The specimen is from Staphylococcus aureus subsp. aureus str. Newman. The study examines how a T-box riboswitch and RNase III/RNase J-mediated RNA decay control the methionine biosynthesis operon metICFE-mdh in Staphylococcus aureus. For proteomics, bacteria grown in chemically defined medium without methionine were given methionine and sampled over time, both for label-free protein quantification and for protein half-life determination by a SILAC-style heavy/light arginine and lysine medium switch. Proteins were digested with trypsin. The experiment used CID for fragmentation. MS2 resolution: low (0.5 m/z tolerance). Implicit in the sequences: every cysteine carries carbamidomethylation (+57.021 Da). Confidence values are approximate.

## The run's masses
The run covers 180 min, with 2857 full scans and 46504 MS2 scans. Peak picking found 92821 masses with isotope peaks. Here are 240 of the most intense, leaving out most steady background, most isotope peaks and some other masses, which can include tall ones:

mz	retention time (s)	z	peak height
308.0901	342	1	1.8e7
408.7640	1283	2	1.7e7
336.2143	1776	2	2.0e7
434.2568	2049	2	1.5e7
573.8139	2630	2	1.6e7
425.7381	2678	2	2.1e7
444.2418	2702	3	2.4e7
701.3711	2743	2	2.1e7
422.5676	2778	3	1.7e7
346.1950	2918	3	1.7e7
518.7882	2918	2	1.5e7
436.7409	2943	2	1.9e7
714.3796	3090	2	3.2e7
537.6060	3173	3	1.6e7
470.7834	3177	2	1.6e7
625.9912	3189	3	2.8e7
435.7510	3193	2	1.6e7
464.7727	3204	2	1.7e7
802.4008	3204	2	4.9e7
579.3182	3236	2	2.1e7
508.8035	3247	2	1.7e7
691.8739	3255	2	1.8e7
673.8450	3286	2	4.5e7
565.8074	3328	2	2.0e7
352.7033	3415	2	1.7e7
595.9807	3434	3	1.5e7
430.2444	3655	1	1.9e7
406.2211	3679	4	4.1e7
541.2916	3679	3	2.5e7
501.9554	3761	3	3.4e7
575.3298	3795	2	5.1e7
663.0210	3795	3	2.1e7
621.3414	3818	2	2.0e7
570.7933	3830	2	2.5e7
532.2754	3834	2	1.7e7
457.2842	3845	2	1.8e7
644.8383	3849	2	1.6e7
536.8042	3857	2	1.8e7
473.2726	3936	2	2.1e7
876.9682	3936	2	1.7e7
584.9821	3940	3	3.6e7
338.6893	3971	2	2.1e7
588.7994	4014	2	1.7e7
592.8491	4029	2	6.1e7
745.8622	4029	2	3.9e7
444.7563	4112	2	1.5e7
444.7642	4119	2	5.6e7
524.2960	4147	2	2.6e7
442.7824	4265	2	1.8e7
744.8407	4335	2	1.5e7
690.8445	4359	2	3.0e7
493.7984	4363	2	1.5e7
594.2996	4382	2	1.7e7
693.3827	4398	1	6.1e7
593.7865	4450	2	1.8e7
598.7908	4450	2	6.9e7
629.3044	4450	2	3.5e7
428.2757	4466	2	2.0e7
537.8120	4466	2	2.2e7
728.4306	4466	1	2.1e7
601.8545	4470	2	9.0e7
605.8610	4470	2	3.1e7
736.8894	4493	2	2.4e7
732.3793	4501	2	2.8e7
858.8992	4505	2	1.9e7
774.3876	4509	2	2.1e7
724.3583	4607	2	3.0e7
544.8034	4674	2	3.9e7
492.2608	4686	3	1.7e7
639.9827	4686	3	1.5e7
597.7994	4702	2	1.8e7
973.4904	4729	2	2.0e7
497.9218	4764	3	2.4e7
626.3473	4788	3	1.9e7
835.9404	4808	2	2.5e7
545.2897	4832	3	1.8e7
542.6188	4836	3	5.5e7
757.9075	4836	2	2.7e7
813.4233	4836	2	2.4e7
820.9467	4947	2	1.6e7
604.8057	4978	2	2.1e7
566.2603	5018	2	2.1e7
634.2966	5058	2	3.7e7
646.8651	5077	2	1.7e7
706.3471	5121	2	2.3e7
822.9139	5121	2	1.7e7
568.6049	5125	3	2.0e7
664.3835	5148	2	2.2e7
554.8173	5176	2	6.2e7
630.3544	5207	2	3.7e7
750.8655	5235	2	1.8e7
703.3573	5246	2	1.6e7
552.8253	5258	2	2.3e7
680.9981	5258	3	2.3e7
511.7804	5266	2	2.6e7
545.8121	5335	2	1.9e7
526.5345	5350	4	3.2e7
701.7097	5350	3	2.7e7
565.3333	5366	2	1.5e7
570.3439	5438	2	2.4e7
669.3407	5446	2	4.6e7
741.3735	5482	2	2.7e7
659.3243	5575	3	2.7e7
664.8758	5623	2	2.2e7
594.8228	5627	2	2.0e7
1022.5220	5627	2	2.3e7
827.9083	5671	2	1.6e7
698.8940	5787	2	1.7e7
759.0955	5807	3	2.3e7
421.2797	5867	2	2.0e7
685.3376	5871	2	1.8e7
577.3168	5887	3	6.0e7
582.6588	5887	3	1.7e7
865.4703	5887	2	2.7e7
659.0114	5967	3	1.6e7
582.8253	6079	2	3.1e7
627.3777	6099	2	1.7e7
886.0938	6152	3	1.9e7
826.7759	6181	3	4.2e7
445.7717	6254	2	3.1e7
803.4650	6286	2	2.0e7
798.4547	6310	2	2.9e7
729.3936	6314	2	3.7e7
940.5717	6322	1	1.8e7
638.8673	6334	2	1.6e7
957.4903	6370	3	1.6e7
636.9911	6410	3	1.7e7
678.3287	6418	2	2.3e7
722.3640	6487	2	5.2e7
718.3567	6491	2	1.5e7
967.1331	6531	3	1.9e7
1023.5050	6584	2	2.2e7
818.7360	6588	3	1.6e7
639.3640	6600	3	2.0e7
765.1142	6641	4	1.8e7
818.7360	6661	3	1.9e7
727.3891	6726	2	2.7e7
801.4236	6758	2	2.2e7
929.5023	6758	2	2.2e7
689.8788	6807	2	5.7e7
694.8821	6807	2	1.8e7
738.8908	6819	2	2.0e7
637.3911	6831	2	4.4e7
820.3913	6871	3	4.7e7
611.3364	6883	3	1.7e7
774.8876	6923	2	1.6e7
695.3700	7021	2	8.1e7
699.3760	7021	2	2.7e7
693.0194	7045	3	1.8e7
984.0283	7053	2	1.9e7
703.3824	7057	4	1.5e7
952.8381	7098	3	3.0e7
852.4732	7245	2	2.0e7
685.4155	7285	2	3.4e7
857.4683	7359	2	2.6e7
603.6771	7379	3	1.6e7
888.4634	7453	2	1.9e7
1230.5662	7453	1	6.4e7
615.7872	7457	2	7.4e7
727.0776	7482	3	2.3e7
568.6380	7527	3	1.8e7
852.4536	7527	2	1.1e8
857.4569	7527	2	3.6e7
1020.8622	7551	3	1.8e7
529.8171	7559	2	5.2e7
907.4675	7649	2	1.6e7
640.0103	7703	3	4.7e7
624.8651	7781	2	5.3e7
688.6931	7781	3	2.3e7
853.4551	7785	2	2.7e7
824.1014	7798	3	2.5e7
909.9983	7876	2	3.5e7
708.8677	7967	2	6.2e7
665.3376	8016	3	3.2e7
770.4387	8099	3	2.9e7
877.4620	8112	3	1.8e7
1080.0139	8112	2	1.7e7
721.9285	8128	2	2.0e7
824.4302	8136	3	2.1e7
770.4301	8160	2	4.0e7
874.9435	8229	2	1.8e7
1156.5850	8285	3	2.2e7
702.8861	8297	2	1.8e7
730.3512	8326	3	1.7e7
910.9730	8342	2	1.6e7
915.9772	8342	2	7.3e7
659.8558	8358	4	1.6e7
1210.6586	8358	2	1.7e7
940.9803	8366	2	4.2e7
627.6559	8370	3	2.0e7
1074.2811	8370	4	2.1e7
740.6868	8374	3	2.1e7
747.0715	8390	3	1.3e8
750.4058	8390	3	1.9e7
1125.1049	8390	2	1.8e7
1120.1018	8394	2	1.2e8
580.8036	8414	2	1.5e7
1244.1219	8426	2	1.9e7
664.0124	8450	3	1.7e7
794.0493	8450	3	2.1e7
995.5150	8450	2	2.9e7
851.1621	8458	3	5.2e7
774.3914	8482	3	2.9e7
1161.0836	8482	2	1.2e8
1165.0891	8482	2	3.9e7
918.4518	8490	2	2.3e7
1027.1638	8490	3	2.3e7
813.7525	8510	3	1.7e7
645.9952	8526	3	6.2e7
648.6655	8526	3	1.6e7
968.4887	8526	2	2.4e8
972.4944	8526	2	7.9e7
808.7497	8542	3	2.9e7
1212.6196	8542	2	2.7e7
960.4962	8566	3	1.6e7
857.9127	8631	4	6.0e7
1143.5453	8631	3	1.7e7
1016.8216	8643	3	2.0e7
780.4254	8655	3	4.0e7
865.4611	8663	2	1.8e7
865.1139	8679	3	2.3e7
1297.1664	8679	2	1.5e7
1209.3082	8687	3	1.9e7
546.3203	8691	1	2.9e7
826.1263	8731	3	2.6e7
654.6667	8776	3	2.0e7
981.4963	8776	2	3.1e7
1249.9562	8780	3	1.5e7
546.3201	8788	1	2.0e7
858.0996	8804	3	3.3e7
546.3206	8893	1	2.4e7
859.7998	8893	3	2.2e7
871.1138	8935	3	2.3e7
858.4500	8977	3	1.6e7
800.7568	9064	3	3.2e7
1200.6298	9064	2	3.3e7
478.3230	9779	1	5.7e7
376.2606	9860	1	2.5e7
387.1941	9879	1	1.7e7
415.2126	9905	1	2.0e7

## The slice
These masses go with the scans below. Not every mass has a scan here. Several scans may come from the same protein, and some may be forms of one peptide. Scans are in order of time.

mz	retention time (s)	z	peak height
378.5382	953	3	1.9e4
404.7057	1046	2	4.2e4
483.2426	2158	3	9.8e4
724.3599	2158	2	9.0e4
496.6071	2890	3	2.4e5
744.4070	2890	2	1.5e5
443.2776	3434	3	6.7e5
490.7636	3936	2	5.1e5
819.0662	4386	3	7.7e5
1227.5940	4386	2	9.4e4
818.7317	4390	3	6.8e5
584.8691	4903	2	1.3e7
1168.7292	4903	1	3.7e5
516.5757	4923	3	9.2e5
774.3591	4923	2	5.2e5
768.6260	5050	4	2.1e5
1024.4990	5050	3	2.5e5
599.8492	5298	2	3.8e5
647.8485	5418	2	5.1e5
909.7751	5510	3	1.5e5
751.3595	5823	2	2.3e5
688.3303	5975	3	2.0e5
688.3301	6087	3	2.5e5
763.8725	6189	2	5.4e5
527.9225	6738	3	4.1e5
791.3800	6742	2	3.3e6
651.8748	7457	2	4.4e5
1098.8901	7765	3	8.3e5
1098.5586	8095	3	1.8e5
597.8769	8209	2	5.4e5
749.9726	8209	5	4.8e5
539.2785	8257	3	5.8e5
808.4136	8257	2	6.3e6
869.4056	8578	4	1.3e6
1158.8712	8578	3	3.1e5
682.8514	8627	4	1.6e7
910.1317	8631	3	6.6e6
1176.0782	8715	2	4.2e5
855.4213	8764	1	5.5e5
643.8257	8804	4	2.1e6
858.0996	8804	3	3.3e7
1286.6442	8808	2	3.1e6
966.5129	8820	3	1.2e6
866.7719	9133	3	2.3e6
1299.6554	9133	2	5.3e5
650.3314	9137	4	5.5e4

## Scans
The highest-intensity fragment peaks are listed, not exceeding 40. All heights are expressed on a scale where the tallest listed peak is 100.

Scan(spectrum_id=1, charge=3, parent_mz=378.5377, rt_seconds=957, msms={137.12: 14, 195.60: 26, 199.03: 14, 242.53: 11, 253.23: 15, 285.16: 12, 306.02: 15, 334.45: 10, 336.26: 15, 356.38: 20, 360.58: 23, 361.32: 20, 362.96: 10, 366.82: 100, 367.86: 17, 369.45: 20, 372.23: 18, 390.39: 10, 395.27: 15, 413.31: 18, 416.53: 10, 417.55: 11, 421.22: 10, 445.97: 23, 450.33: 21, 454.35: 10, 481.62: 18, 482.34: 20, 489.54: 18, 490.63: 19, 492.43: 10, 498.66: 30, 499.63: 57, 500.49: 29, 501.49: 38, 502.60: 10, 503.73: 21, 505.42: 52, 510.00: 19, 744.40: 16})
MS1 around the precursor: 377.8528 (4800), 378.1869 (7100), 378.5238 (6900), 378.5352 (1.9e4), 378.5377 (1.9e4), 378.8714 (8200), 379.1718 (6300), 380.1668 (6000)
Interpretation: HFQSEDVK[+8.0142]K[+8.0142] - 90%
Fragment annotation:
253.23  y4²⁺
285.16  b2
361.32  y6²⁺
390.39  y3
395.27  b3-H2O
413.31  b3
498.66  y8²⁺
505.42  y4
744.40  b6

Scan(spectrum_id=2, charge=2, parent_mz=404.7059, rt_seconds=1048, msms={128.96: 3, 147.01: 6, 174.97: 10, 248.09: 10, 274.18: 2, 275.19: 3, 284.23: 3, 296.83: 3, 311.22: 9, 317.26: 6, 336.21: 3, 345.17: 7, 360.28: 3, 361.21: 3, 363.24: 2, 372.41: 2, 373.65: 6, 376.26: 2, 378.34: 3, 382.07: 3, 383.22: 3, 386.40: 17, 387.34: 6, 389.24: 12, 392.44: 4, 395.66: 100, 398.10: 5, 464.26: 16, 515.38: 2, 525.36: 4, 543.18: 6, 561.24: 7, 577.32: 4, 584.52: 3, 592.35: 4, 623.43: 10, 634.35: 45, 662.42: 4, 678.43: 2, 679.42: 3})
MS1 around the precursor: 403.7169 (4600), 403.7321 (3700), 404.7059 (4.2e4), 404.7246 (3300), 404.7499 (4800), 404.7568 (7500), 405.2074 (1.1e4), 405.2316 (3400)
Interpretation: SSGLTDTK - 99%
Fragment annotation:
174.97  b2
248.09  y2
361.21  y7²⁺
363.24  y3
395.66  prec-H2O²⁺
464.26  y4
543.18  b6-H2O
561.24  b6
577.32  y5
634.35  y6
662.42  b7

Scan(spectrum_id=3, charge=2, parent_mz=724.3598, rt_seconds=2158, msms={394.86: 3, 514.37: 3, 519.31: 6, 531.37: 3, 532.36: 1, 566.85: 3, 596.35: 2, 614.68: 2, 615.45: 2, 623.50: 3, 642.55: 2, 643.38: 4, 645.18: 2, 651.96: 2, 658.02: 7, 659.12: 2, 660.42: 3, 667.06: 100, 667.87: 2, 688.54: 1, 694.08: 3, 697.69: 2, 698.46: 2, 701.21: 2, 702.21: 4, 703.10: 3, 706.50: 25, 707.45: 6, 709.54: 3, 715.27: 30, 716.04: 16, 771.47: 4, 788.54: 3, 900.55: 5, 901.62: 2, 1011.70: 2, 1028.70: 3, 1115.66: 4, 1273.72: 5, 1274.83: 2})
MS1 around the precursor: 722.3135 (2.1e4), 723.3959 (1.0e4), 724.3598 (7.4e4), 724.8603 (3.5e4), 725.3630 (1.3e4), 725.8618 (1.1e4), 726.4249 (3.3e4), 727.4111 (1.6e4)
Interpretation: DSLSQEQEVTRR - 99%
Fragment annotation:
394.86  y6²⁺
566.85  y9²⁺
623.50  y10²⁺
658.02  y11-H2O²⁺
667.06  y11²⁺
715.27  prec-H2O²⁺
1028.70  y8-NH3
1115.66  y9-NH3
1273.72  b11
1274.83  b11 M+1

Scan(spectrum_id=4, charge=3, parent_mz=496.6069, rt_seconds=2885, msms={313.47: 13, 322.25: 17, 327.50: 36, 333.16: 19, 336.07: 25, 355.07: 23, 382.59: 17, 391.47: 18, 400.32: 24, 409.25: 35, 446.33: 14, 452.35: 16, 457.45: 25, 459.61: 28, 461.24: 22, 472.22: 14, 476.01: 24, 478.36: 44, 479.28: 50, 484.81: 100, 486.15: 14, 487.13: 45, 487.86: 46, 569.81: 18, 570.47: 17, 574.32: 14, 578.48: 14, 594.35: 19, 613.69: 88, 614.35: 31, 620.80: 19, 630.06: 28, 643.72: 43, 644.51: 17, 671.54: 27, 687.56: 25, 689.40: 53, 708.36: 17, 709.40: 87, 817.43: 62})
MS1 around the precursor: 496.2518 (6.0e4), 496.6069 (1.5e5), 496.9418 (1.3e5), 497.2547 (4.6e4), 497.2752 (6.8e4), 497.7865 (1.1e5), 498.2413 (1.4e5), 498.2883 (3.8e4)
Interpretation: TKLNLTQDQLGEK - 99%
Fragment annotation:
333.16  y3
391.47  b7-H2O²⁺
400.32  b7²⁺ or y7-H2O²⁺
409.25  y7²⁺
446.33  y4
457.45  b4
570.47  b5
574.32  y5
578.48  b10²⁺
630.06  y11²⁺
671.54  b6 or b12²⁺
689.40  y6
817.43  y7

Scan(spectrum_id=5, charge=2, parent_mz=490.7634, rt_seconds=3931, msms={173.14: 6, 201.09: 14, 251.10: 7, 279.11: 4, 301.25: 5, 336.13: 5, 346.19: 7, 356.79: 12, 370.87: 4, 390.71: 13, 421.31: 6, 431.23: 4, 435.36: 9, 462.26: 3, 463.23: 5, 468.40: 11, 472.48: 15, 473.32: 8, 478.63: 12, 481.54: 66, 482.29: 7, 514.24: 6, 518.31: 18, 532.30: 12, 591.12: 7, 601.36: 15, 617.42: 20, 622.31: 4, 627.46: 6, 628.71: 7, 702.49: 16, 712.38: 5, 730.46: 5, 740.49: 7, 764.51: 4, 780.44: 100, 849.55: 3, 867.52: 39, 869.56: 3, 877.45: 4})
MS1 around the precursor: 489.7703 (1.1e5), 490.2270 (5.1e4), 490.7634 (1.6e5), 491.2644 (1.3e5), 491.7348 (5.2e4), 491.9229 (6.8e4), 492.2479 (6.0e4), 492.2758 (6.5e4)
Interpretation: ISYVNWAK - 99%
Fragment annotation:
173.14  a2
201.09  b2
336.13  a3
346.19  b3-H2O
390.71  y6²⁺
435.36  a4
463.23  b4
481.54  prec-H2O²⁺
518.31  y4
617.42  y5
780.44  y6
849.55  y7-H2O
867.52  y7

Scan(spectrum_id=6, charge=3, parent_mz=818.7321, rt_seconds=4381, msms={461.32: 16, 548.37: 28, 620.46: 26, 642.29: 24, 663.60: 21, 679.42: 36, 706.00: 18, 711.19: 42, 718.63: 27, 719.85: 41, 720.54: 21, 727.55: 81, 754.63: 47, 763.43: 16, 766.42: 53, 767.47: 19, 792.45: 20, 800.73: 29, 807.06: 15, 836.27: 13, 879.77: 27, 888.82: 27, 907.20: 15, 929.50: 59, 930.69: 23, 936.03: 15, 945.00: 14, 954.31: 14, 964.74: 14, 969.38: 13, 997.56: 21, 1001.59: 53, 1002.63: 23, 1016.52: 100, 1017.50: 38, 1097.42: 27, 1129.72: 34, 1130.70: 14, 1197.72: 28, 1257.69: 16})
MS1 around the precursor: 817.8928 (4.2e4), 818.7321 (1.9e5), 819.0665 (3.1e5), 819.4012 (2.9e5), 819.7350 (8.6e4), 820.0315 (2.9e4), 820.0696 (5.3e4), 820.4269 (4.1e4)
Interpretation: KNTQGIETEPVQLSYSMSAQDK - 99%
Fragment annotation:
461.32  y4
548.37  y5
620.46  y11-H2O²⁺
663.60  b12²⁺
679.42  y6
711.19  b13-H2O²⁺
718.63  y13-H2O²⁺
719.85  b13²⁺
727.55  y13²⁺
754.63  b14-H2O²⁺
763.43  b14²⁺
766.42  y7
767.47  y7 M+1
879.77  b16-H2O²⁺
888.82  b16²⁺
907.20  y16²⁺
929.50  y8
930.69  y8 M+1
945.00  b17-H2O²⁺
954.31  b17²⁺
997.56  b18²⁺
1001.59  b9
1002.63  b9 M+1
1016.52  y9
1017.50  y9 M+1
1097.42  b20²⁺
1129.72  y10
1130.70  y10 M+1
1197.72  b11
1257.69  y11

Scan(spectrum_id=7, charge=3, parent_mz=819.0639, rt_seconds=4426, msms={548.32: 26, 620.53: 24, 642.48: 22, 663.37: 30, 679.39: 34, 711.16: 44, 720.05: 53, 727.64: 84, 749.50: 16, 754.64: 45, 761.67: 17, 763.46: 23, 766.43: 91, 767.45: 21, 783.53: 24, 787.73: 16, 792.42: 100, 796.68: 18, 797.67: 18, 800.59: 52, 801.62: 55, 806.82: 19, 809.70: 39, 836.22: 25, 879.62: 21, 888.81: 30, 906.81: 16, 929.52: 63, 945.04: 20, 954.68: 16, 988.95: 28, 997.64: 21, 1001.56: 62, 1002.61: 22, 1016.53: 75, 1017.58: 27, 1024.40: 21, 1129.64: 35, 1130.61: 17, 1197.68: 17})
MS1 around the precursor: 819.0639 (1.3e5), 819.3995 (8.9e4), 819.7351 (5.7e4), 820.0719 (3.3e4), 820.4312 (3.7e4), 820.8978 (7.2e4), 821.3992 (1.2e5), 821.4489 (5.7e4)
Interpretation: KNTQGIETEPVQLSYSMSAQDK at M+1 - 90%
Fragment annotation:
548.32  y5
620.53  y11-H2O²⁺
642.48  b6
663.37  b12²⁺
679.39  y6
720.05  b13²⁺
727.64  y13²⁺
754.64  b14-H2O²⁺
763.46  b14²⁺
766.43  y7
767.45  y7 M+1
836.22  b15-H2O²⁺
879.62  b16-H2O²⁺
888.81  b16²⁺
929.52  y8
945.04  b17-H2O²⁺
997.64  b18²⁺
1001.56  b9
1002.61  b9 M+1
1016.53  y9
1017.58  y9 M+1
1129.64  y10
1130.61  y10 M+1
1197.68  b11

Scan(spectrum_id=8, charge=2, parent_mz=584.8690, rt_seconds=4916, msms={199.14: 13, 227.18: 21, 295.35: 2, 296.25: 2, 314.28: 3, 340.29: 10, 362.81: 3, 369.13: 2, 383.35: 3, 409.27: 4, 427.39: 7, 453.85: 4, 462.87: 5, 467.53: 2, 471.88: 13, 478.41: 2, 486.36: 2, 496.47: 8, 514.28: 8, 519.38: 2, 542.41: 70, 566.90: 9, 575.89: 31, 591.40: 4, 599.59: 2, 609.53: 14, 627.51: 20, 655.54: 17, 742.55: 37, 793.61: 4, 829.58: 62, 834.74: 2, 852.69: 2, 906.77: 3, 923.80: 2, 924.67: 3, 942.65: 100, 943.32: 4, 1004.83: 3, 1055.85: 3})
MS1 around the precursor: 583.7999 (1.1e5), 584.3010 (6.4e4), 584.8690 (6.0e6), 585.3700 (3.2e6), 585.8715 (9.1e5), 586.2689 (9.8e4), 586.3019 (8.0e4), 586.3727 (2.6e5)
Interpretation: ILLSSLPGAAVK - 99%
Fragment annotation:
199.14  a2
227.18  b2
340.29  b3
409.27  b4-H2O
471.88  y10²⁺
486.36  a5
496.47  b5-H2O
514.28  b5
519.38  y11-H2O²⁺
542.41  y6
575.89  prec-H2O²⁺
599.59  a6
609.53  b6-H2O
627.51  b6
655.54  y7
742.55  y8
829.58  y9
834.74  b9-H2O
852.69  b9
924.67  y10-H2O
942.65  y10
1004.83  b11-H2O
1055.85  y11

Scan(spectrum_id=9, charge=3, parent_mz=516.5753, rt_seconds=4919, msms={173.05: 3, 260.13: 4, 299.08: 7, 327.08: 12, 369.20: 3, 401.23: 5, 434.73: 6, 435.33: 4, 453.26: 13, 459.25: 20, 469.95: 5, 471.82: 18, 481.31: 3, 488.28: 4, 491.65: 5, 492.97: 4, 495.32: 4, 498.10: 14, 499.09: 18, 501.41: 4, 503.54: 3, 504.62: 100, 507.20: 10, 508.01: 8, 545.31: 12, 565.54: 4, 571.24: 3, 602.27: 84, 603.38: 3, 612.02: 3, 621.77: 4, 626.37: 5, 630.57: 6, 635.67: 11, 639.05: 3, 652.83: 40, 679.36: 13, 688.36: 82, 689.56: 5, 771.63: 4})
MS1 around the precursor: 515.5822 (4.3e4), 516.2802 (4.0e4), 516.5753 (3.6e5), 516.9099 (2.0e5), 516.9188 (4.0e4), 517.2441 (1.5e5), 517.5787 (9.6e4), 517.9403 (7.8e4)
Interpretation: GDATNFTHWEELK - 99%
Fragment annotation:
173.05  b2
260.13  y2
327.08  b4-H2O
459.25  b5
471.82  y7²⁺
507.20  b9-NH3²⁺ or b9-H2O²⁺
545.31  y8²⁺
602.27  y9²⁺
635.67  b11-H2O²⁺
652.83  y10²⁺
679.36  y11-H2O²⁺ or a7
688.36  y11²⁺

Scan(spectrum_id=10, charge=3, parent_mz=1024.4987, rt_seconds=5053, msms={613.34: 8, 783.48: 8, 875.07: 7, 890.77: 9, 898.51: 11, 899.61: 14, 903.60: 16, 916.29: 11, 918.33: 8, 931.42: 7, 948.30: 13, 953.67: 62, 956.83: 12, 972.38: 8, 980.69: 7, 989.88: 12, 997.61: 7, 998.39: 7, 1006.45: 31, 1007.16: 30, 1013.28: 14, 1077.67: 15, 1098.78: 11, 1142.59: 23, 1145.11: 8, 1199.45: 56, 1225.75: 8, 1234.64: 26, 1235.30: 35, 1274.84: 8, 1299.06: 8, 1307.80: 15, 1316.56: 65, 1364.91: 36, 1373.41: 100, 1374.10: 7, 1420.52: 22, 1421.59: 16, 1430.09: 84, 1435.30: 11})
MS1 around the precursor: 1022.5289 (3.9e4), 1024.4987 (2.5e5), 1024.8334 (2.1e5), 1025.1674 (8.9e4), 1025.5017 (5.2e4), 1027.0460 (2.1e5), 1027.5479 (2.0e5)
Interpretation: NVLNYANEQLDEQNKVTSIDEYKESK - 99%
Fragment annotation:
783.48  y6
898.51  y7
899.61  y15²⁺
918.33  b8
953.67  y24³⁺
956.83  y16²⁺
1077.67  y18²⁺
1098.78  y9
1145.11  b20²⁺
1199.45  y10 or y20²⁺
1225.75  y21-H2O²⁺
1234.64  y21²⁺
1274.84  b11
1316.56  y22²⁺
1373.41  y23²⁺
1430.09  y24²⁺

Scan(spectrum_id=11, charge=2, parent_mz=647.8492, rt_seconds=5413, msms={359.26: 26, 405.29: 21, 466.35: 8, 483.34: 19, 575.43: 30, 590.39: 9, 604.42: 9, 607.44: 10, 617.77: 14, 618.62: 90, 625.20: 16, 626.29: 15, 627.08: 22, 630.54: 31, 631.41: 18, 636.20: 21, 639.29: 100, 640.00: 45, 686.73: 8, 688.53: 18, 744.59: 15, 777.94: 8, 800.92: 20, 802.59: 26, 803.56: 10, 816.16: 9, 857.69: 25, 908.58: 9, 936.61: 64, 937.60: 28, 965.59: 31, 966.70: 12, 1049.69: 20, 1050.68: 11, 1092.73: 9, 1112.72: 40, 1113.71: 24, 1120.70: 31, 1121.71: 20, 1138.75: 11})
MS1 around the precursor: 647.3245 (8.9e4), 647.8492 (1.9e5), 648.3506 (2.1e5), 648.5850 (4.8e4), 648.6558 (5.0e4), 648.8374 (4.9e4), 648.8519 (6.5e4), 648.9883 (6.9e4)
Interpretation: [+26.0157]-RFYNLSEIAR - 85%
Fragment annotation:
359.26  y3
483.34  y8²⁺
575.43  y5
590.39  b4-NH3
607.44  b4
639.29  prec-H2O²⁺
688.53  y6
802.59  y7
803.56  y7 M+1
908.58  a7
936.61  b7
937.60  b7 M+1
965.59  y8
966.70  y8 M+1
1049.69  b8
1050.68  b8 M+1
1092.73  a9
1112.72  y9
1113.71  y9 M+1
1120.70  b9
1121.71  b9 M+1

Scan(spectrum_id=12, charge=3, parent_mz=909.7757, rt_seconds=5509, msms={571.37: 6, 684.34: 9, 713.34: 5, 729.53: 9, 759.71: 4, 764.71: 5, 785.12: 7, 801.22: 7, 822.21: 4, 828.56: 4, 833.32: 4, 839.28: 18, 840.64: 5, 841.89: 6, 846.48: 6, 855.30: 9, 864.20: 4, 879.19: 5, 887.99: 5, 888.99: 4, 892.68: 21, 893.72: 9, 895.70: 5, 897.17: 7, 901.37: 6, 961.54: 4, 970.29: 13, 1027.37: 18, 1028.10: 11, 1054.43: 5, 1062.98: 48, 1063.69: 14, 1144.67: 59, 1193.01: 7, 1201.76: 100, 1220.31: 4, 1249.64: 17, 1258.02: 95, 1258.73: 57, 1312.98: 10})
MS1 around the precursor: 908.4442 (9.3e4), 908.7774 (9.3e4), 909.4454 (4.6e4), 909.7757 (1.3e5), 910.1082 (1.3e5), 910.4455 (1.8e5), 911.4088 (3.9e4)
Against scan 10, this peptide measures about 344.17 Da lighter. Moved by the same mass, divided by the ion's charge: scan 10's y16²⁺ to 785.12 (y13²⁺ here), y21²⁺ to 1062.98 (y18²⁺ here), y24²⁺ to 1258.02 (y21²⁺ here).
Interpretation: NVLNYANEQLDEQNKVTSIDEYK - 90%
Fragment annotation:
785.12  y13²⁺
801.22  y20³⁺
855.30  y7
901.37  b8-NH3
970.29  y16²⁺
1027.37  y17²⁺
1062.98  y18²⁺
1258.02  y21²⁺

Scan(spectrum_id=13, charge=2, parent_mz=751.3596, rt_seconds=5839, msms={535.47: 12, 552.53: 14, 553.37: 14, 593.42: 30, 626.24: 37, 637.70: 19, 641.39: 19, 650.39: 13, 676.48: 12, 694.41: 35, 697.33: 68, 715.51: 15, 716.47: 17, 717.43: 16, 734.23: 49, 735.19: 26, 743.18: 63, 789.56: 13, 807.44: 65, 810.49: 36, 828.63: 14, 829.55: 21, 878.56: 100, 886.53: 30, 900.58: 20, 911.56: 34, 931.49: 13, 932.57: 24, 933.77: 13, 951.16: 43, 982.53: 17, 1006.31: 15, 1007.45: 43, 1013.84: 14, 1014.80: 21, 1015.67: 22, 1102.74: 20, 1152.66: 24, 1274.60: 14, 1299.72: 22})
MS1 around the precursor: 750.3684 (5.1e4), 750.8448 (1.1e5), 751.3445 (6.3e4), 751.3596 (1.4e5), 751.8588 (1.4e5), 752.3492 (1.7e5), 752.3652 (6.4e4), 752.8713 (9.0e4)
Interpretation: no confident match

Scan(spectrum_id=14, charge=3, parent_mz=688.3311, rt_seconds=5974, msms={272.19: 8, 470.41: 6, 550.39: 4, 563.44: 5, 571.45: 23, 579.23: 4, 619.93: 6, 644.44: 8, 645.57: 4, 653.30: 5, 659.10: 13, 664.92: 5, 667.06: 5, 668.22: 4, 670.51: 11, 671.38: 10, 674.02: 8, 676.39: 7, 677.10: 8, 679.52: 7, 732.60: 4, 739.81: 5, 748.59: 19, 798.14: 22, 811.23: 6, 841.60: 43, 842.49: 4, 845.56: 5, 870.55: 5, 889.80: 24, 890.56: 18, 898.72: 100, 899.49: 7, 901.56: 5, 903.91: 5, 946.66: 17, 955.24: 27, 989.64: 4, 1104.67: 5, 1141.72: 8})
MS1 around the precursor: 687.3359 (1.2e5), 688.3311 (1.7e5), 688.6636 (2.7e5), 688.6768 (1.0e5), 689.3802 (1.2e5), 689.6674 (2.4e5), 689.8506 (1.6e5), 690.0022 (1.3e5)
Interpretation: [+26.0157]-AGINSVQELADKSEADMMK - 80%
Fragment annotation:
550.39  b6-H2O
619.93  y11²⁺
670.51  b13²⁺
748.59  y13²⁺
798.14  y14²⁺
811.23  y7
841.60  y15²⁺
889.80  y16-H2O²⁺ or y16-NH3²⁺
898.72  y16²⁺
955.24  y17²⁺

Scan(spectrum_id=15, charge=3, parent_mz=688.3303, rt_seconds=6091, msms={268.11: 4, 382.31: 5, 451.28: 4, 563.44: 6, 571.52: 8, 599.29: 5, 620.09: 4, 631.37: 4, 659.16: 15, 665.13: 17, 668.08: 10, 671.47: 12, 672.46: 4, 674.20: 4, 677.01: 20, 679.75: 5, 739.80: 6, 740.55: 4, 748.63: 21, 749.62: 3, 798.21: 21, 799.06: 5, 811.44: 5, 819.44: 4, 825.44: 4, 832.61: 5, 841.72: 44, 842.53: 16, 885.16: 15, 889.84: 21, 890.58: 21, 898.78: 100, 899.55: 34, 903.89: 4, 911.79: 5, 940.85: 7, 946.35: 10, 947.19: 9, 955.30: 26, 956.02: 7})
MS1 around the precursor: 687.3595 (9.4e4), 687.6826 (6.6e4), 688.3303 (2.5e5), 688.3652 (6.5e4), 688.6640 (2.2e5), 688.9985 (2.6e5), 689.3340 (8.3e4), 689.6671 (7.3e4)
Interpretation: [+26.0157]-AGINSVQELADKSEADMMK - 35%
Fragment annotation:
268.11  b3
382.31  b4
451.28  b5-H2O
620.09  y11²⁺
748.63  y13²⁺
798.21  y14²⁺
811.44  y7
825.44  b8
841.72  y15²⁺
898.78  y16²⁺
955.30  y17²⁺

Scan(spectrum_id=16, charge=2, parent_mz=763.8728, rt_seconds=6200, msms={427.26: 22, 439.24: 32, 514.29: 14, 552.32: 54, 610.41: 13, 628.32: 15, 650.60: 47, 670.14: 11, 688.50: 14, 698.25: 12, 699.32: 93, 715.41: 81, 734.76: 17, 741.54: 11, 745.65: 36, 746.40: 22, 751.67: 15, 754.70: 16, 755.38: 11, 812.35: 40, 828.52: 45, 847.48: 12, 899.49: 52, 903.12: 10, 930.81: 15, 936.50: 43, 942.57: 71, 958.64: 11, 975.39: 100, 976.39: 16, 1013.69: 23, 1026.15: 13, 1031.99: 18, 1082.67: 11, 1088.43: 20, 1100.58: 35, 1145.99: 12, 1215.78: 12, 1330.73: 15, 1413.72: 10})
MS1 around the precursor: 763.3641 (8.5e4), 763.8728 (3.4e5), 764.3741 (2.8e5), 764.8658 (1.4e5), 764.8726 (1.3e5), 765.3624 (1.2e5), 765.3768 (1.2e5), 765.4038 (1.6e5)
Interpretation: [+26.0157]-IGDDSNALYLYEK - 85%
Fragment annotation:
427.26  b4
439.24  y3
514.29  b5
552.32  y4
628.32  b6
699.32  b7
715.41  y5
754.70  prec-H2O²⁺
812.35  b8
828.52  y6
899.49  y7
975.39  b9
976.39  b9 M+1
1013.69  y8
1082.67  y9-H2O
1088.43  b10
1100.58  y9
1215.78  y10
1330.73  y11

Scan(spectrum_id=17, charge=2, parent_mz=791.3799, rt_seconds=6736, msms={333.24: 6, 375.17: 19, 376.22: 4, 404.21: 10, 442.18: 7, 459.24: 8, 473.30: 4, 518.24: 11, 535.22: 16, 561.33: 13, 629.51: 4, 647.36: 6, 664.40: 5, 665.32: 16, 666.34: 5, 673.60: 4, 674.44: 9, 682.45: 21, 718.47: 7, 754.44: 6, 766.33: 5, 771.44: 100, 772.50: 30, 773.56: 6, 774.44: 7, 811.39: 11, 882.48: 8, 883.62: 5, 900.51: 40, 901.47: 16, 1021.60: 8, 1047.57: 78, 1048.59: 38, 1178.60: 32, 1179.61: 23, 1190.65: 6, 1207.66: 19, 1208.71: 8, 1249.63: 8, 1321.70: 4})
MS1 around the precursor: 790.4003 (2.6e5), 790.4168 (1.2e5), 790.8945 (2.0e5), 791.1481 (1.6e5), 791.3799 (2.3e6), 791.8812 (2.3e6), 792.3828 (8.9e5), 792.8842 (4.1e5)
Interpretation: FANAMFEPLWNNK - 99%
Fragment annotation:
333.24  b3
375.17  y3
404.21  b4
518.24  b5-NH3
535.22  b5
561.33  y4
664.40  b6-H2O
665.32  b6-NH3
666.34  b6-NH3 M+1
674.44  y5
682.45  y11²⁺ or b6
754.44  y6-NH3
771.44  y6
772.50  y6 M+1
811.39  b7
882.48  y7-H2O
883.62  y7-H2O M+1
900.51  y7
901.47  y7 M+1
1021.60  b9
1047.57  y8
1048.59  y8 M+1
1178.60  y9
1179.61  y9 M+1
1190.65  b10-NH3
1207.66  b10
1208.71  b10 M+1
1249.63  y10
1321.70  b11

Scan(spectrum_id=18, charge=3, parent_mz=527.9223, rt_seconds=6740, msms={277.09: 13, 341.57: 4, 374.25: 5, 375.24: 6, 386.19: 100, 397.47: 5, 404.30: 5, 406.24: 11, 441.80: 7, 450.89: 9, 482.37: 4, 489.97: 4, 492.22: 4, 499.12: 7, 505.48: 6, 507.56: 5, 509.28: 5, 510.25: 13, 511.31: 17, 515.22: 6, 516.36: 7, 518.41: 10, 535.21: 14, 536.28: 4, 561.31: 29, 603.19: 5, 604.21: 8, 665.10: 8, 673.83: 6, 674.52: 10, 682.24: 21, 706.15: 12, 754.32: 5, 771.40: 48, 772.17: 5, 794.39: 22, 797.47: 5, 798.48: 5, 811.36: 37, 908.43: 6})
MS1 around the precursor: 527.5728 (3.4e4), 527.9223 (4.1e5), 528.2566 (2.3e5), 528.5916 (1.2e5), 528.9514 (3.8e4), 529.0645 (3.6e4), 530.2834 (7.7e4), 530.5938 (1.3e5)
Same neutral mass as scan 17, at another charge and at about the same time. Recurring here: that scan's b4, b5, b7, y3, y4, y5 and y6.
Interpretation: FANAMFEPLWNNK - 99%
Fragment annotation:
375.24  y3
386.19  y6²⁺
404.30  b4
406.24  b7²⁺
450.89  y7²⁺
511.31  b9²⁺
535.21  b5
536.28  b5 M+1
561.31  y4
674.52  y5
682.24  b6 or y11²⁺
771.40  y6
811.36  b7
908.43  b8

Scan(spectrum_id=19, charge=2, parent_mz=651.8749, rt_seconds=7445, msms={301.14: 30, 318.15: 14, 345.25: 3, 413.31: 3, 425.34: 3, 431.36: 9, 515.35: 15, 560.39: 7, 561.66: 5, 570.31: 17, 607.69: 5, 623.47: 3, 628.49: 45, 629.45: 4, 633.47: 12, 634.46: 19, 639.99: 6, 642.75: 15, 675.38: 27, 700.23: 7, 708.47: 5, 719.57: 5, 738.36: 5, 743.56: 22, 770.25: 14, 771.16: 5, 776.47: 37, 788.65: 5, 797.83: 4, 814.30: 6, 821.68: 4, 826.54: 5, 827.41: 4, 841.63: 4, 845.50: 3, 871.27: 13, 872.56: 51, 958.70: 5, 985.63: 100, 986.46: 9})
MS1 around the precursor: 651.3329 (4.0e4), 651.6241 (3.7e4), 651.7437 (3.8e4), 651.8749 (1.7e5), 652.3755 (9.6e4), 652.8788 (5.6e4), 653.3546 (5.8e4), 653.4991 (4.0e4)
Interpretation: [+26.0157]-YKLEDLGLGLR - 25%
Fragment annotation:
301.14  b2-NH3
318.15  b2
345.25  y3
413.31  b3-H2O
431.36  b3
515.35  y5
560.39  b4
628.49  y6
629.45  y6 M+1
642.75  prec-H2O²⁺
675.38  b5
743.56  y7
845.50  b7
872.56  y8
958.70  b8
985.63  y9
986.46  y9 M+1

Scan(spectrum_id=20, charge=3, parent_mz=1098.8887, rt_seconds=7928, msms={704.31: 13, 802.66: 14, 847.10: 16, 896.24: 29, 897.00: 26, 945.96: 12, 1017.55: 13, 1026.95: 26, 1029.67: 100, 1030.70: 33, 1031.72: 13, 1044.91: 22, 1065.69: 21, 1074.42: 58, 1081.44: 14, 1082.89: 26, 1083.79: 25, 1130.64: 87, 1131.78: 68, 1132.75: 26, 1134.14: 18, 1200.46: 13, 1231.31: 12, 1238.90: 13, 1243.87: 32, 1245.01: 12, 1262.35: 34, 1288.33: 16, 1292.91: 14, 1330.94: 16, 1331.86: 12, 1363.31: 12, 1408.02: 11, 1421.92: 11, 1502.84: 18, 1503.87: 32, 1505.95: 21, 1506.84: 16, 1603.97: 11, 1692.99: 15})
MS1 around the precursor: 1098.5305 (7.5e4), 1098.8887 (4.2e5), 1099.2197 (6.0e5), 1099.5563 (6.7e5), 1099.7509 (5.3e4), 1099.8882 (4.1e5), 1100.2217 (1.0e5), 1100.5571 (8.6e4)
Interpretation: VGQSSDFDKLTLDVWTN[+0.9840]GSITPQESVSLAAK - 70%; else VGQSSDFDKLTLDVWTNGSITPQESVSLAAK at M+1 - 15%
Fragment annotation (first sequence):
704.31  b13²⁺ or b7-NH3
802.66  y16²⁺
1017.55  b19-H2O²⁺
1026.95  b19²⁺
1029.67  y10
1030.70  y10 M+1
1074.42  b20-H2O²⁺
1130.64  y11
1131.78  y11 M+1
1243.87  y12
1245.01  y12 M+1
1330.94  y13
1331.86  y13 M+1
1502.84  y15
1503.87  b28²⁺
1505.95  b14 or y28²⁺
1603.97  y16

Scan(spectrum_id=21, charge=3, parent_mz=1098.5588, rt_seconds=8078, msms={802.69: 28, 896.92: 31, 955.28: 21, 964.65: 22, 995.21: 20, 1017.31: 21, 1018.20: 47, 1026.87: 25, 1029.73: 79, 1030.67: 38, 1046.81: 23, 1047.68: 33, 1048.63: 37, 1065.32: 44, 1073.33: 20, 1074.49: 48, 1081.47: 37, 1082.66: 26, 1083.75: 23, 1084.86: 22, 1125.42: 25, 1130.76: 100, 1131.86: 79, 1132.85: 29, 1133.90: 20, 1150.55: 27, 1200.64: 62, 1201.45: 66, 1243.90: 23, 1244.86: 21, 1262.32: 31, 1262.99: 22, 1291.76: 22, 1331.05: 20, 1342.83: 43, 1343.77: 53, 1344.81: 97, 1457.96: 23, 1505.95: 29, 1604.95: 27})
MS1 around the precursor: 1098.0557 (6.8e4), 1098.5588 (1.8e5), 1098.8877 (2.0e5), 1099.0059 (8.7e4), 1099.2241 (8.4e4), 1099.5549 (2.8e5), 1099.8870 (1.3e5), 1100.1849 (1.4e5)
Interpretation: VGQSSDFDKLTLDVWTNGSITPQESVSLAAK - 90%
Fragment annotation:
896.92  b16²⁺
964.65  b9
1017.31  b19-H2O²⁺
1029.73  y10
1030.67  y10 M+1
1046.81  y29³⁺
1130.76  y11
1131.86  y11 M+1
1243.90  y12
1244.86  y12 M+1
1291.76  b12
1331.05  y13
1344.81  b25-H2O²⁺
1505.95  b14

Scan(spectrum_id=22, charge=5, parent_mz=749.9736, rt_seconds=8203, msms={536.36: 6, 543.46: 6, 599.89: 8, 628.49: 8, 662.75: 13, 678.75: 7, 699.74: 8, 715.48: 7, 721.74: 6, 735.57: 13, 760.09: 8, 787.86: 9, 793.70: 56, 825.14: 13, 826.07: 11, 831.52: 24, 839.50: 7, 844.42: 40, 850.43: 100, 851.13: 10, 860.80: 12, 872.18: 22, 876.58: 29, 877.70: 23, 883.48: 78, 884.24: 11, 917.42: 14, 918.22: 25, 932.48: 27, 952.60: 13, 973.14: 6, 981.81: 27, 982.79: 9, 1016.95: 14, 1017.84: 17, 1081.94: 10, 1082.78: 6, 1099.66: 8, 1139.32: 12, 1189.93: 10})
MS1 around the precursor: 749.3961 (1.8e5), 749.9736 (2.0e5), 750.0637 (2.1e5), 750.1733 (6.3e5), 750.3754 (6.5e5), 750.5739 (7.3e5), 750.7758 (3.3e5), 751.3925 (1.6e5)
Interpretation: IMTEHLNIFVGLTDEAQNAEIMIEKEEDQKEK - 90%
Fragment annotation:
599.89  b10²⁺
628.49  b11²⁺
721.74  y18³⁺
735.57  b13²⁺
793.70  y20³⁺
825.14  y13²⁺ or y21-H2O³⁺
839.50  b7
850.43  y22³⁺
883.48  y23³⁺
917.42  y15²⁺
932.48  y24³⁺
952.60  b8
981.81  y16²⁺
1016.95  y17²⁺
1081.94  y18²⁺
1099.66  b9
1139.32  y19²⁺
1189.93  y20²⁺

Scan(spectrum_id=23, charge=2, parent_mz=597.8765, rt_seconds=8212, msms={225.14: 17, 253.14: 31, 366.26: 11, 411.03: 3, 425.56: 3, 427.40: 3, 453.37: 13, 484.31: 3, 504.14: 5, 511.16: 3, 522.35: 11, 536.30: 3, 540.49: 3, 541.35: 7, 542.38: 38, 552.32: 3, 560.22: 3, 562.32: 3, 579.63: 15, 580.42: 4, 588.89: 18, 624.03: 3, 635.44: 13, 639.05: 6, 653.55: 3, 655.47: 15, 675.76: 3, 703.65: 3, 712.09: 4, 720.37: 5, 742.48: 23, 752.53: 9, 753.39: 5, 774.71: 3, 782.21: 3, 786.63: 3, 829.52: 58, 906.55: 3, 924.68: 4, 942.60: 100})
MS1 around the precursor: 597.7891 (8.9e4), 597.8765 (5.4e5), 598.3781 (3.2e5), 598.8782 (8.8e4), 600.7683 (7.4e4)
Interpretation: unidentified

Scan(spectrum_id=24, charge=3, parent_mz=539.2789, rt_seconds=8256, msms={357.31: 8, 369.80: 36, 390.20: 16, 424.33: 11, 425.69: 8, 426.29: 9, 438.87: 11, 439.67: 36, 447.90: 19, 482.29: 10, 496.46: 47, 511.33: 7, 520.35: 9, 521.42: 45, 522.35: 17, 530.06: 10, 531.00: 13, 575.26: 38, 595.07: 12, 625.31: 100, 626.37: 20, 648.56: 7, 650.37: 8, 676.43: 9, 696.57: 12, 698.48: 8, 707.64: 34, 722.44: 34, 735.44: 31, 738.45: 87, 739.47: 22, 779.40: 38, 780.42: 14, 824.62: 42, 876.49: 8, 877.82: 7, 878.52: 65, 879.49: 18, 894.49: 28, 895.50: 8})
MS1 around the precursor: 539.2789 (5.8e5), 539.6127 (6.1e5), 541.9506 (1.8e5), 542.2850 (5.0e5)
Interpretation: MAPQFFGVISDYLK - 99%
Fragment annotation:
369.80  y6²⁺
390.20  b7²⁺
438.87  y8-H2O²⁺
439.67  b8²⁺
447.90  y8²⁺
496.46  b9²⁺
520.35  y4-H2O
521.42  y9²⁺
531.00  b10-H2O²⁺
575.26  b5
595.07  y10²⁺
625.31  y5
626.37  y5 M+1
698.48  y12-H2O²⁺
707.64  y12²⁺
722.44  b6
735.44  b13²⁺
738.45  y6
739.47  y6 M+1
779.40  b7
780.42  b7 M+1
876.49  y8-H2O
878.52  b8
879.49  b8 M+1
894.49  y8
895.50  y8 M+1

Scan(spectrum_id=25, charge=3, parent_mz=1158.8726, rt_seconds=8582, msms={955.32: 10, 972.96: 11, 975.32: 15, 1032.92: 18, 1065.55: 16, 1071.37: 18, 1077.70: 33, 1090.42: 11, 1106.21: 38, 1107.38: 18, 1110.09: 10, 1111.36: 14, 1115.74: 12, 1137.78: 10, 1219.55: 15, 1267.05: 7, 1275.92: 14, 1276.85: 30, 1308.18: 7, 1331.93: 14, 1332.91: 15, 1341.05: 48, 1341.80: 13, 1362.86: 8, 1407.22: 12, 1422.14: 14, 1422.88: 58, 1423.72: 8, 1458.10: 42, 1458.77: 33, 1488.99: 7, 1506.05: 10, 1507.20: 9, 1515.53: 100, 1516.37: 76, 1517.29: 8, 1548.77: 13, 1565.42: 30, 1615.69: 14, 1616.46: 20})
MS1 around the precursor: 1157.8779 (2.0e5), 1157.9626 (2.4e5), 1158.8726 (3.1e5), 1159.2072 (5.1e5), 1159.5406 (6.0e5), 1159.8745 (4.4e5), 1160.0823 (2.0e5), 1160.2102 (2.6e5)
Interpretation: MNTVDAYENLLFDCLKGDATNFTHWEELK - 90%
Fragment annotation:
975.32  y16²⁺
1032.92  y17²⁺
1106.21  y18²⁺
1219.55  y20²⁺
1275.92  y21²⁺
1341.05  y22²⁺
1422.14  y23²⁺
1458.10  y24²⁺
1515.53  y25²⁺
1615.69  y27²⁺

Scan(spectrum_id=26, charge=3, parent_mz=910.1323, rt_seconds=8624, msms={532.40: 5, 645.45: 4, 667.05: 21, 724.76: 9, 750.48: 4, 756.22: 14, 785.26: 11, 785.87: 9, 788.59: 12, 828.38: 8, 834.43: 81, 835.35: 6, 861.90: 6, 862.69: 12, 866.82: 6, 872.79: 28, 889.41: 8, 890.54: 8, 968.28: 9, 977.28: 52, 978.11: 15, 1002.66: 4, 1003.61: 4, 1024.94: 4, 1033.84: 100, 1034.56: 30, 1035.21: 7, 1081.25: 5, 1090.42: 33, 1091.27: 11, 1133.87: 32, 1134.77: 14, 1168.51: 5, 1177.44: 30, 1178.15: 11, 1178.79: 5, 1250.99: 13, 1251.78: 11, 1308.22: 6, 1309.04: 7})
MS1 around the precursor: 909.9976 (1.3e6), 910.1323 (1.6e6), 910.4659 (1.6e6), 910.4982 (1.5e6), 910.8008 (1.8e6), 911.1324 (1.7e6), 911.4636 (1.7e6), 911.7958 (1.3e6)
Interpretation: IDFSSILETFKDSLSQEQEVTRR - 99%
Fragment annotation:
645.45  b6-H2O
667.05  y11²⁺
724.76  y12²⁺
756.22  y19³⁺
785.26  y20³⁺
788.59  y6 or y13²⁺
834.43  y21³⁺
861.90  y14²⁺
872.79  y22³⁺
977.28  y16²⁺
1033.84  y17²⁺
1035.21  b18²⁺
1081.25  y18-H2O²⁺
1090.42  y18²⁺
1133.87  y19²⁺
1177.44  y20²⁺
1250.99  y21²⁺
1308.22  y22²⁺

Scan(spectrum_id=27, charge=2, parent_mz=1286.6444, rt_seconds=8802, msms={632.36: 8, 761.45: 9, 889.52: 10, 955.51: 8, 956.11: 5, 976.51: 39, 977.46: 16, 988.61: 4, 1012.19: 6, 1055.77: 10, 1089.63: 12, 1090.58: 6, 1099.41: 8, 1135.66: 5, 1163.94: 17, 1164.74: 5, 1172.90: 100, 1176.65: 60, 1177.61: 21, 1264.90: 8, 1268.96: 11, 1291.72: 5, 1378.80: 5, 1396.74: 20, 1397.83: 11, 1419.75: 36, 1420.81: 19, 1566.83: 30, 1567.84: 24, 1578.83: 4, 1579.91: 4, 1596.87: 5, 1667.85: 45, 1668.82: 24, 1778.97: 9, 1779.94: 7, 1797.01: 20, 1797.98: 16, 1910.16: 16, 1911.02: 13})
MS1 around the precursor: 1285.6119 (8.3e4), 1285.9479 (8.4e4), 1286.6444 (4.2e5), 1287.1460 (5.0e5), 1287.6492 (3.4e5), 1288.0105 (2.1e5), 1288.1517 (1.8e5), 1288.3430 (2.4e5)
Compared with scan 26, this peptide measures about 156.10 Da lighter. Moved by the same mass, divided by the ion's charge: that scan's y17²⁺ to 955.51 (y16²⁺ here), y18²⁺ to 1012.19 (y17²⁺ here), y19²⁺ to 1055.77 (y18²⁺ here), y21²⁺ to 1172.90 (y20²⁺ here).
Interpretation: IDFSSILETFKDSLSQEQEVTR - 99%
Fragment annotation:
632.36  y5
761.45  y6
889.52  y7
955.51  y16²⁺
976.51  y8
977.46  y8 M+1
988.61  b9-H2O
1012.19  y17²⁺
1055.77  y18²⁺
1089.63  y9
1090.58  y9 M+1
1135.66  b10-H2O
1163.94  y20-H2O²⁺
1172.90  y20²⁺
1176.65  y10
1177.61  y10 M+1
1291.72  y11
1378.80  b12-H2O
1396.74  b12
1397.83  b12 M+1
1419.75  y12
1420.81  y12 M+1
1566.83  y13
1567.84  y13 M+1
1578.83  b14-H2O
1596.87  b14
1667.85  y14
1668.82  y14 M+1
1778.97  y15-H2O
1797.01  y15
1797.98  y15 M+1
1910.16  y16
1911.02  y16 M+1

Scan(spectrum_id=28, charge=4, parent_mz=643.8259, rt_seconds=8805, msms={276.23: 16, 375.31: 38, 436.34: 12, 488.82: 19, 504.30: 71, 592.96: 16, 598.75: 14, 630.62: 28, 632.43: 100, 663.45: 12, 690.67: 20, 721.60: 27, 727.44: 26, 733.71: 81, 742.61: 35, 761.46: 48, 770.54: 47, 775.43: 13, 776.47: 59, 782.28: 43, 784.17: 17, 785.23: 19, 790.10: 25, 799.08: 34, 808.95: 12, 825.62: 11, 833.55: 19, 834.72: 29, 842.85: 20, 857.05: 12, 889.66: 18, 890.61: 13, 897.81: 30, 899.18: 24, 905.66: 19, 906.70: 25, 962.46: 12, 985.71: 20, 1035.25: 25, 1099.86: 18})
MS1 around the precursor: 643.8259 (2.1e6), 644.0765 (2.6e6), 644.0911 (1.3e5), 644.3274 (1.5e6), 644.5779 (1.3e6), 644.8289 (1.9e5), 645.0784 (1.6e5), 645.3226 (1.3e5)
Compared with scan 26, the neutral mass is about 156.10 Da lighter. The peaks in common include that scan's b18²⁺. Moved by the same mass, divided by the ion's charge: scan 26's y14²⁺ to 784.17 (y13²⁺ here), y16²⁺ to 899.18 (y15²⁺ here), y21³⁺ to 782.28 (y20³⁺ here).
Interpretation: IDFSSILETFKDSLSQEQEVTR - 99%
Fragment annotation:
276.23  y2
375.31  y3
488.82  y8²⁺
504.30  y4
632.43  y5
663.45  b6
742.61  b13²⁺
761.46  y6
776.47  b7
782.28  y20³⁺
784.17  y13²⁺
790.10  b14-H2O²⁺
799.08  b14²⁺
825.62  y14-H2O²⁺
833.55  b15-H2O²⁺
834.72  y14²⁺
842.85  b15²⁺
899.18  y15²⁺
905.66  b8
906.70  b16²⁺
1035.25  b18²⁺
1099.86  b19²⁺

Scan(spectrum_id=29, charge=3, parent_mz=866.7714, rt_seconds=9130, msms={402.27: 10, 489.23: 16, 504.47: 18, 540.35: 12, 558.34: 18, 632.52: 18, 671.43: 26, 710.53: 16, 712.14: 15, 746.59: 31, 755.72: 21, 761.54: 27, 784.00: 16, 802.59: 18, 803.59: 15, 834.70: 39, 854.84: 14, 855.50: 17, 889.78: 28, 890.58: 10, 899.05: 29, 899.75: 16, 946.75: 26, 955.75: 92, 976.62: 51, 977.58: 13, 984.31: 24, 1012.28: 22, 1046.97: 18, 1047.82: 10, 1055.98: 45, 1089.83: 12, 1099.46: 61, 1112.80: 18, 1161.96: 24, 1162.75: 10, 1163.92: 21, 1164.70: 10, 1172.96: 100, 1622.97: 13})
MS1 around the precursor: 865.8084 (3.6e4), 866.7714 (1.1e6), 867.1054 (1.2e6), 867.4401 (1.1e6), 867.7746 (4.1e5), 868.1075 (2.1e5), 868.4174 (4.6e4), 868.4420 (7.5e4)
Against scan 28, the neutral mass is about 26.02 Da heavier. Recurring here: that scan's y4, y5, y6, y13²⁺, y14²⁺ and y15²⁺. Shifted by that mass, divided by the ion's charge: scan 28's b7 to 802.59, b13²⁺ to 755.72, b15²⁺ to 855.50, b19²⁺ to 1112.80.
Interpretation: [+26.0157]-IDFSSILETFKDSLSQEQEVTR - 85%
Fragment annotation:
402.27  b3
504.47  y4
558.34  b5-H2O
632.52  y5
671.43  b6-H2O
710.53  y12²⁺
712.14  b12²⁺
746.59  b13-H2O²⁺
755.72  b13²⁺
761.54  y6
784.00  y13²⁺
802.59  b7
834.70  y14²⁺
855.50  b15²⁺
899.05  y15²⁺
946.75  y16-H2O²⁺
955.75  y16²⁺
976.62  y8
977.58  y8 M+1
984.31  b17²⁺
1012.28  y17²⁺
1055.98  y18²⁺
1089.83  y9
1099.46  y19²⁺
1112.80  b19²⁺
1163.92  y20-H2O²⁺
1172.96  y20²⁺
1622.97  b14

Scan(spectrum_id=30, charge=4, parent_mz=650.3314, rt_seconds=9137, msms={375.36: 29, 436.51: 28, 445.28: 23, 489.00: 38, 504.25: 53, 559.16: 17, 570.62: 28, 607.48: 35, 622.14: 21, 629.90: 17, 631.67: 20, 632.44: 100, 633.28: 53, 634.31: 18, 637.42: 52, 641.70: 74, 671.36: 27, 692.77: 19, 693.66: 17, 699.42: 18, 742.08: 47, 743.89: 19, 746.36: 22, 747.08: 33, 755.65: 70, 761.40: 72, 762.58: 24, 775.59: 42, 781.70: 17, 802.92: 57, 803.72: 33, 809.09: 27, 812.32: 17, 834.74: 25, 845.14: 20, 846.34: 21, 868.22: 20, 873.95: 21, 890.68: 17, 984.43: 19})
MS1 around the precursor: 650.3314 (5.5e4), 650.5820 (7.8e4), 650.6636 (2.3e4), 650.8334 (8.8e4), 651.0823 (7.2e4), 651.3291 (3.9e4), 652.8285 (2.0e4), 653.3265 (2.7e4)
The same neutral mass as scan 29, at another charge and at about the same time. Recurring here: that scan's b13²⁺, b17²⁺, y4, y5, y6 and y14²⁺.
Interpretation: [+26.0157]-IDFSSILETFKDSLSQEQEVTR - 60%
Fragment annotation:
375.36  y3
445.28  y7²⁺
489.00  y8²⁺ or b4
504.25  y4
632.44  y5
633.28  y5 M+1
637.42  y16³⁺ or y11-H2O²⁺
671.36  b6-H2O
755.65  b13²⁺
761.40  y6
762.58  y6 M+1
812.32  b14²⁺
834.74  y14²⁺
984.43  b17²⁺

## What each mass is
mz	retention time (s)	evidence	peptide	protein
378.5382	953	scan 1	HFQSEDVK[+8.0142]K[+8.0142]	zwf
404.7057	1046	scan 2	SSGLTDTK	zwf
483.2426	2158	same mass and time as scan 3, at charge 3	DSLSQEQEVTRR	ftnA
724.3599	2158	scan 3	DSLSQEQEVTRR	ftnA
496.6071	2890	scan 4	TKLNLTQDQLGEK	Phage cI-like repressor (A0A0H3K845)
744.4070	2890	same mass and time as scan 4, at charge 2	TKLNLTQDQLGEK	Phage cI-like repressor (A0A0H3K845)
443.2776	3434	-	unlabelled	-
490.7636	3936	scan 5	ISYVNWAK	SAV0769
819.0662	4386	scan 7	KNTQGIETEPVQLSYSMSAQDK at M+1	zwf
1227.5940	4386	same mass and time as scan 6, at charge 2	KNTQGIETEPVQLSYSMSAQDK	zwf
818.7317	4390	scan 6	KNTQGIETEPVQLSYSMSAQDK	zwf
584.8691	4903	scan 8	ILLSSLPGAAVK	rpoA
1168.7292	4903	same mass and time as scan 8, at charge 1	ILLSSLPGAAVK	rpoA
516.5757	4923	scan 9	GDATNFTHWEELK	zwf
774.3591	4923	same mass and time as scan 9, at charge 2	GDATNFTHWEELK	zwf
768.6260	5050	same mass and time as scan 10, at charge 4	NVLNYANEQLDEQNKVTSIDEYKESK	Phage cI-like repressor (A0A0H3K845)
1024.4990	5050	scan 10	NVLNYANEQLDEQNKVTSIDEYKESK	Phage cI-like repressor (A0A0H3K845)
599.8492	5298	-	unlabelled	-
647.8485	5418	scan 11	[+26.0157]-RFYNLSEIAR	ftnA
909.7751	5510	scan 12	NVLNYANEQLDEQNKVTSIDEYK	Phage cI-like repressor (A0A0H3K845)
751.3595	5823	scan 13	unlabelled	-
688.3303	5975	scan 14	[+26.0157]-AGINSVQELADKSEADMMK (uncertain)	rpoA, if the peptide is right
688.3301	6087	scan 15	[+26.0157]-AGINSVQELADKSEADMMK (only a guess)	rpoA, if the peptide is right
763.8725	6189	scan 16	[+26.0157]-IGDDSNALYLYEK	ftnA
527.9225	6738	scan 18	FANAMFEPLWNNK	zwf
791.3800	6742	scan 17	FANAMFEPLWNNK	zwf
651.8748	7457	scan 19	[+26.0157]-YKLEDLGLGLR (only a guess)	rpoA, if the peptide is right
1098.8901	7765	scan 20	VGQSSDFDKLTLDVWTN[+0.9840]GSITPQESVSLAAK (modification uncertain)	rpoA
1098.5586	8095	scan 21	VGQSSDFDKLTLDVWTNGSITPQESVSLAAK	rpoA
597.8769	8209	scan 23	unlabelled	-
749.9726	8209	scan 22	IMTEHLNIFVGLTDEAQNAEIMIEKEEDQKEK	rpoA
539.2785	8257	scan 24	MAPQFFGVISDYLK	zwf
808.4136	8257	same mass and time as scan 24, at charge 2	MAPQFFGVISDYLK	zwf
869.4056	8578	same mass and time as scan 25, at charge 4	MNTVDAYENLLFDCLKGDATNFTHWEELK	zwf
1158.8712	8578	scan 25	MNTVDAYENLLFDCLKGDATNFTHWEELK	zwf
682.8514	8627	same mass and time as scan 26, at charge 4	IDFSSILETFKDSLSQEQEVTRR	ftnA
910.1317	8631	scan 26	IDFSSILETFKDSLSQEQEVTRR	ftnA
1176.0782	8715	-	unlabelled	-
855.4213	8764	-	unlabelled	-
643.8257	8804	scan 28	IDFSSILETFKDSLSQEQEVTR	ftnA
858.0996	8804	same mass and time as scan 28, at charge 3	IDFSSILETFKDSLSQEQEVTR	ftnA
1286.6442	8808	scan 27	IDFSSILETFKDSLSQEQEVTR	ftnA
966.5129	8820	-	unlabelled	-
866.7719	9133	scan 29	[+26.0157]-IDFSSILETFKDSLSQEQEVTR	ftnA
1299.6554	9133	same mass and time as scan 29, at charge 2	[+26.0157]-IDFSSILETFKDSLSQEQEVTR	ftnA
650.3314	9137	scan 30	[+26.0157]-IDFSSILETFKDSLSQEQEVTR (uncertain)	ftnA, if the peptide is right

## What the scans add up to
- Scans 1, 2, 6, 7, 9, 17, 18, 24 and 25: 7 peptides of Glucose-6-phosphate 1-dehydrogenase (zwf, A0A0H3KGM7). These scans cover residues 122-143, 197-209, 278-286 and 395-445 of its 494 residues.
- Scans 3, 11, 16, 26, 27, 28 and 29: 5 peptides of Bacterial non-heme ferritin (ftnA, Q99SZ3). These scans cover residues 78-109 and 144-156 of its 166 residues. Scan 30 may belong here too.
- Scans 4, 10 and 12: 3 peptides of Phage cI-like repressor (NWMN_0994, A0A0H3K845). These scans cover residues 19-31 and 93-118 of its 239 residues.
- Scans 8, 20, 21 and 22: 3 peptides of DNA-directed RNA polymerase subunit alpha (rpoA, A6QJ66). These scans cover residues 43-54 and 185-247 of its 314 residues. Scans 14, 15 and 19 may belong here too.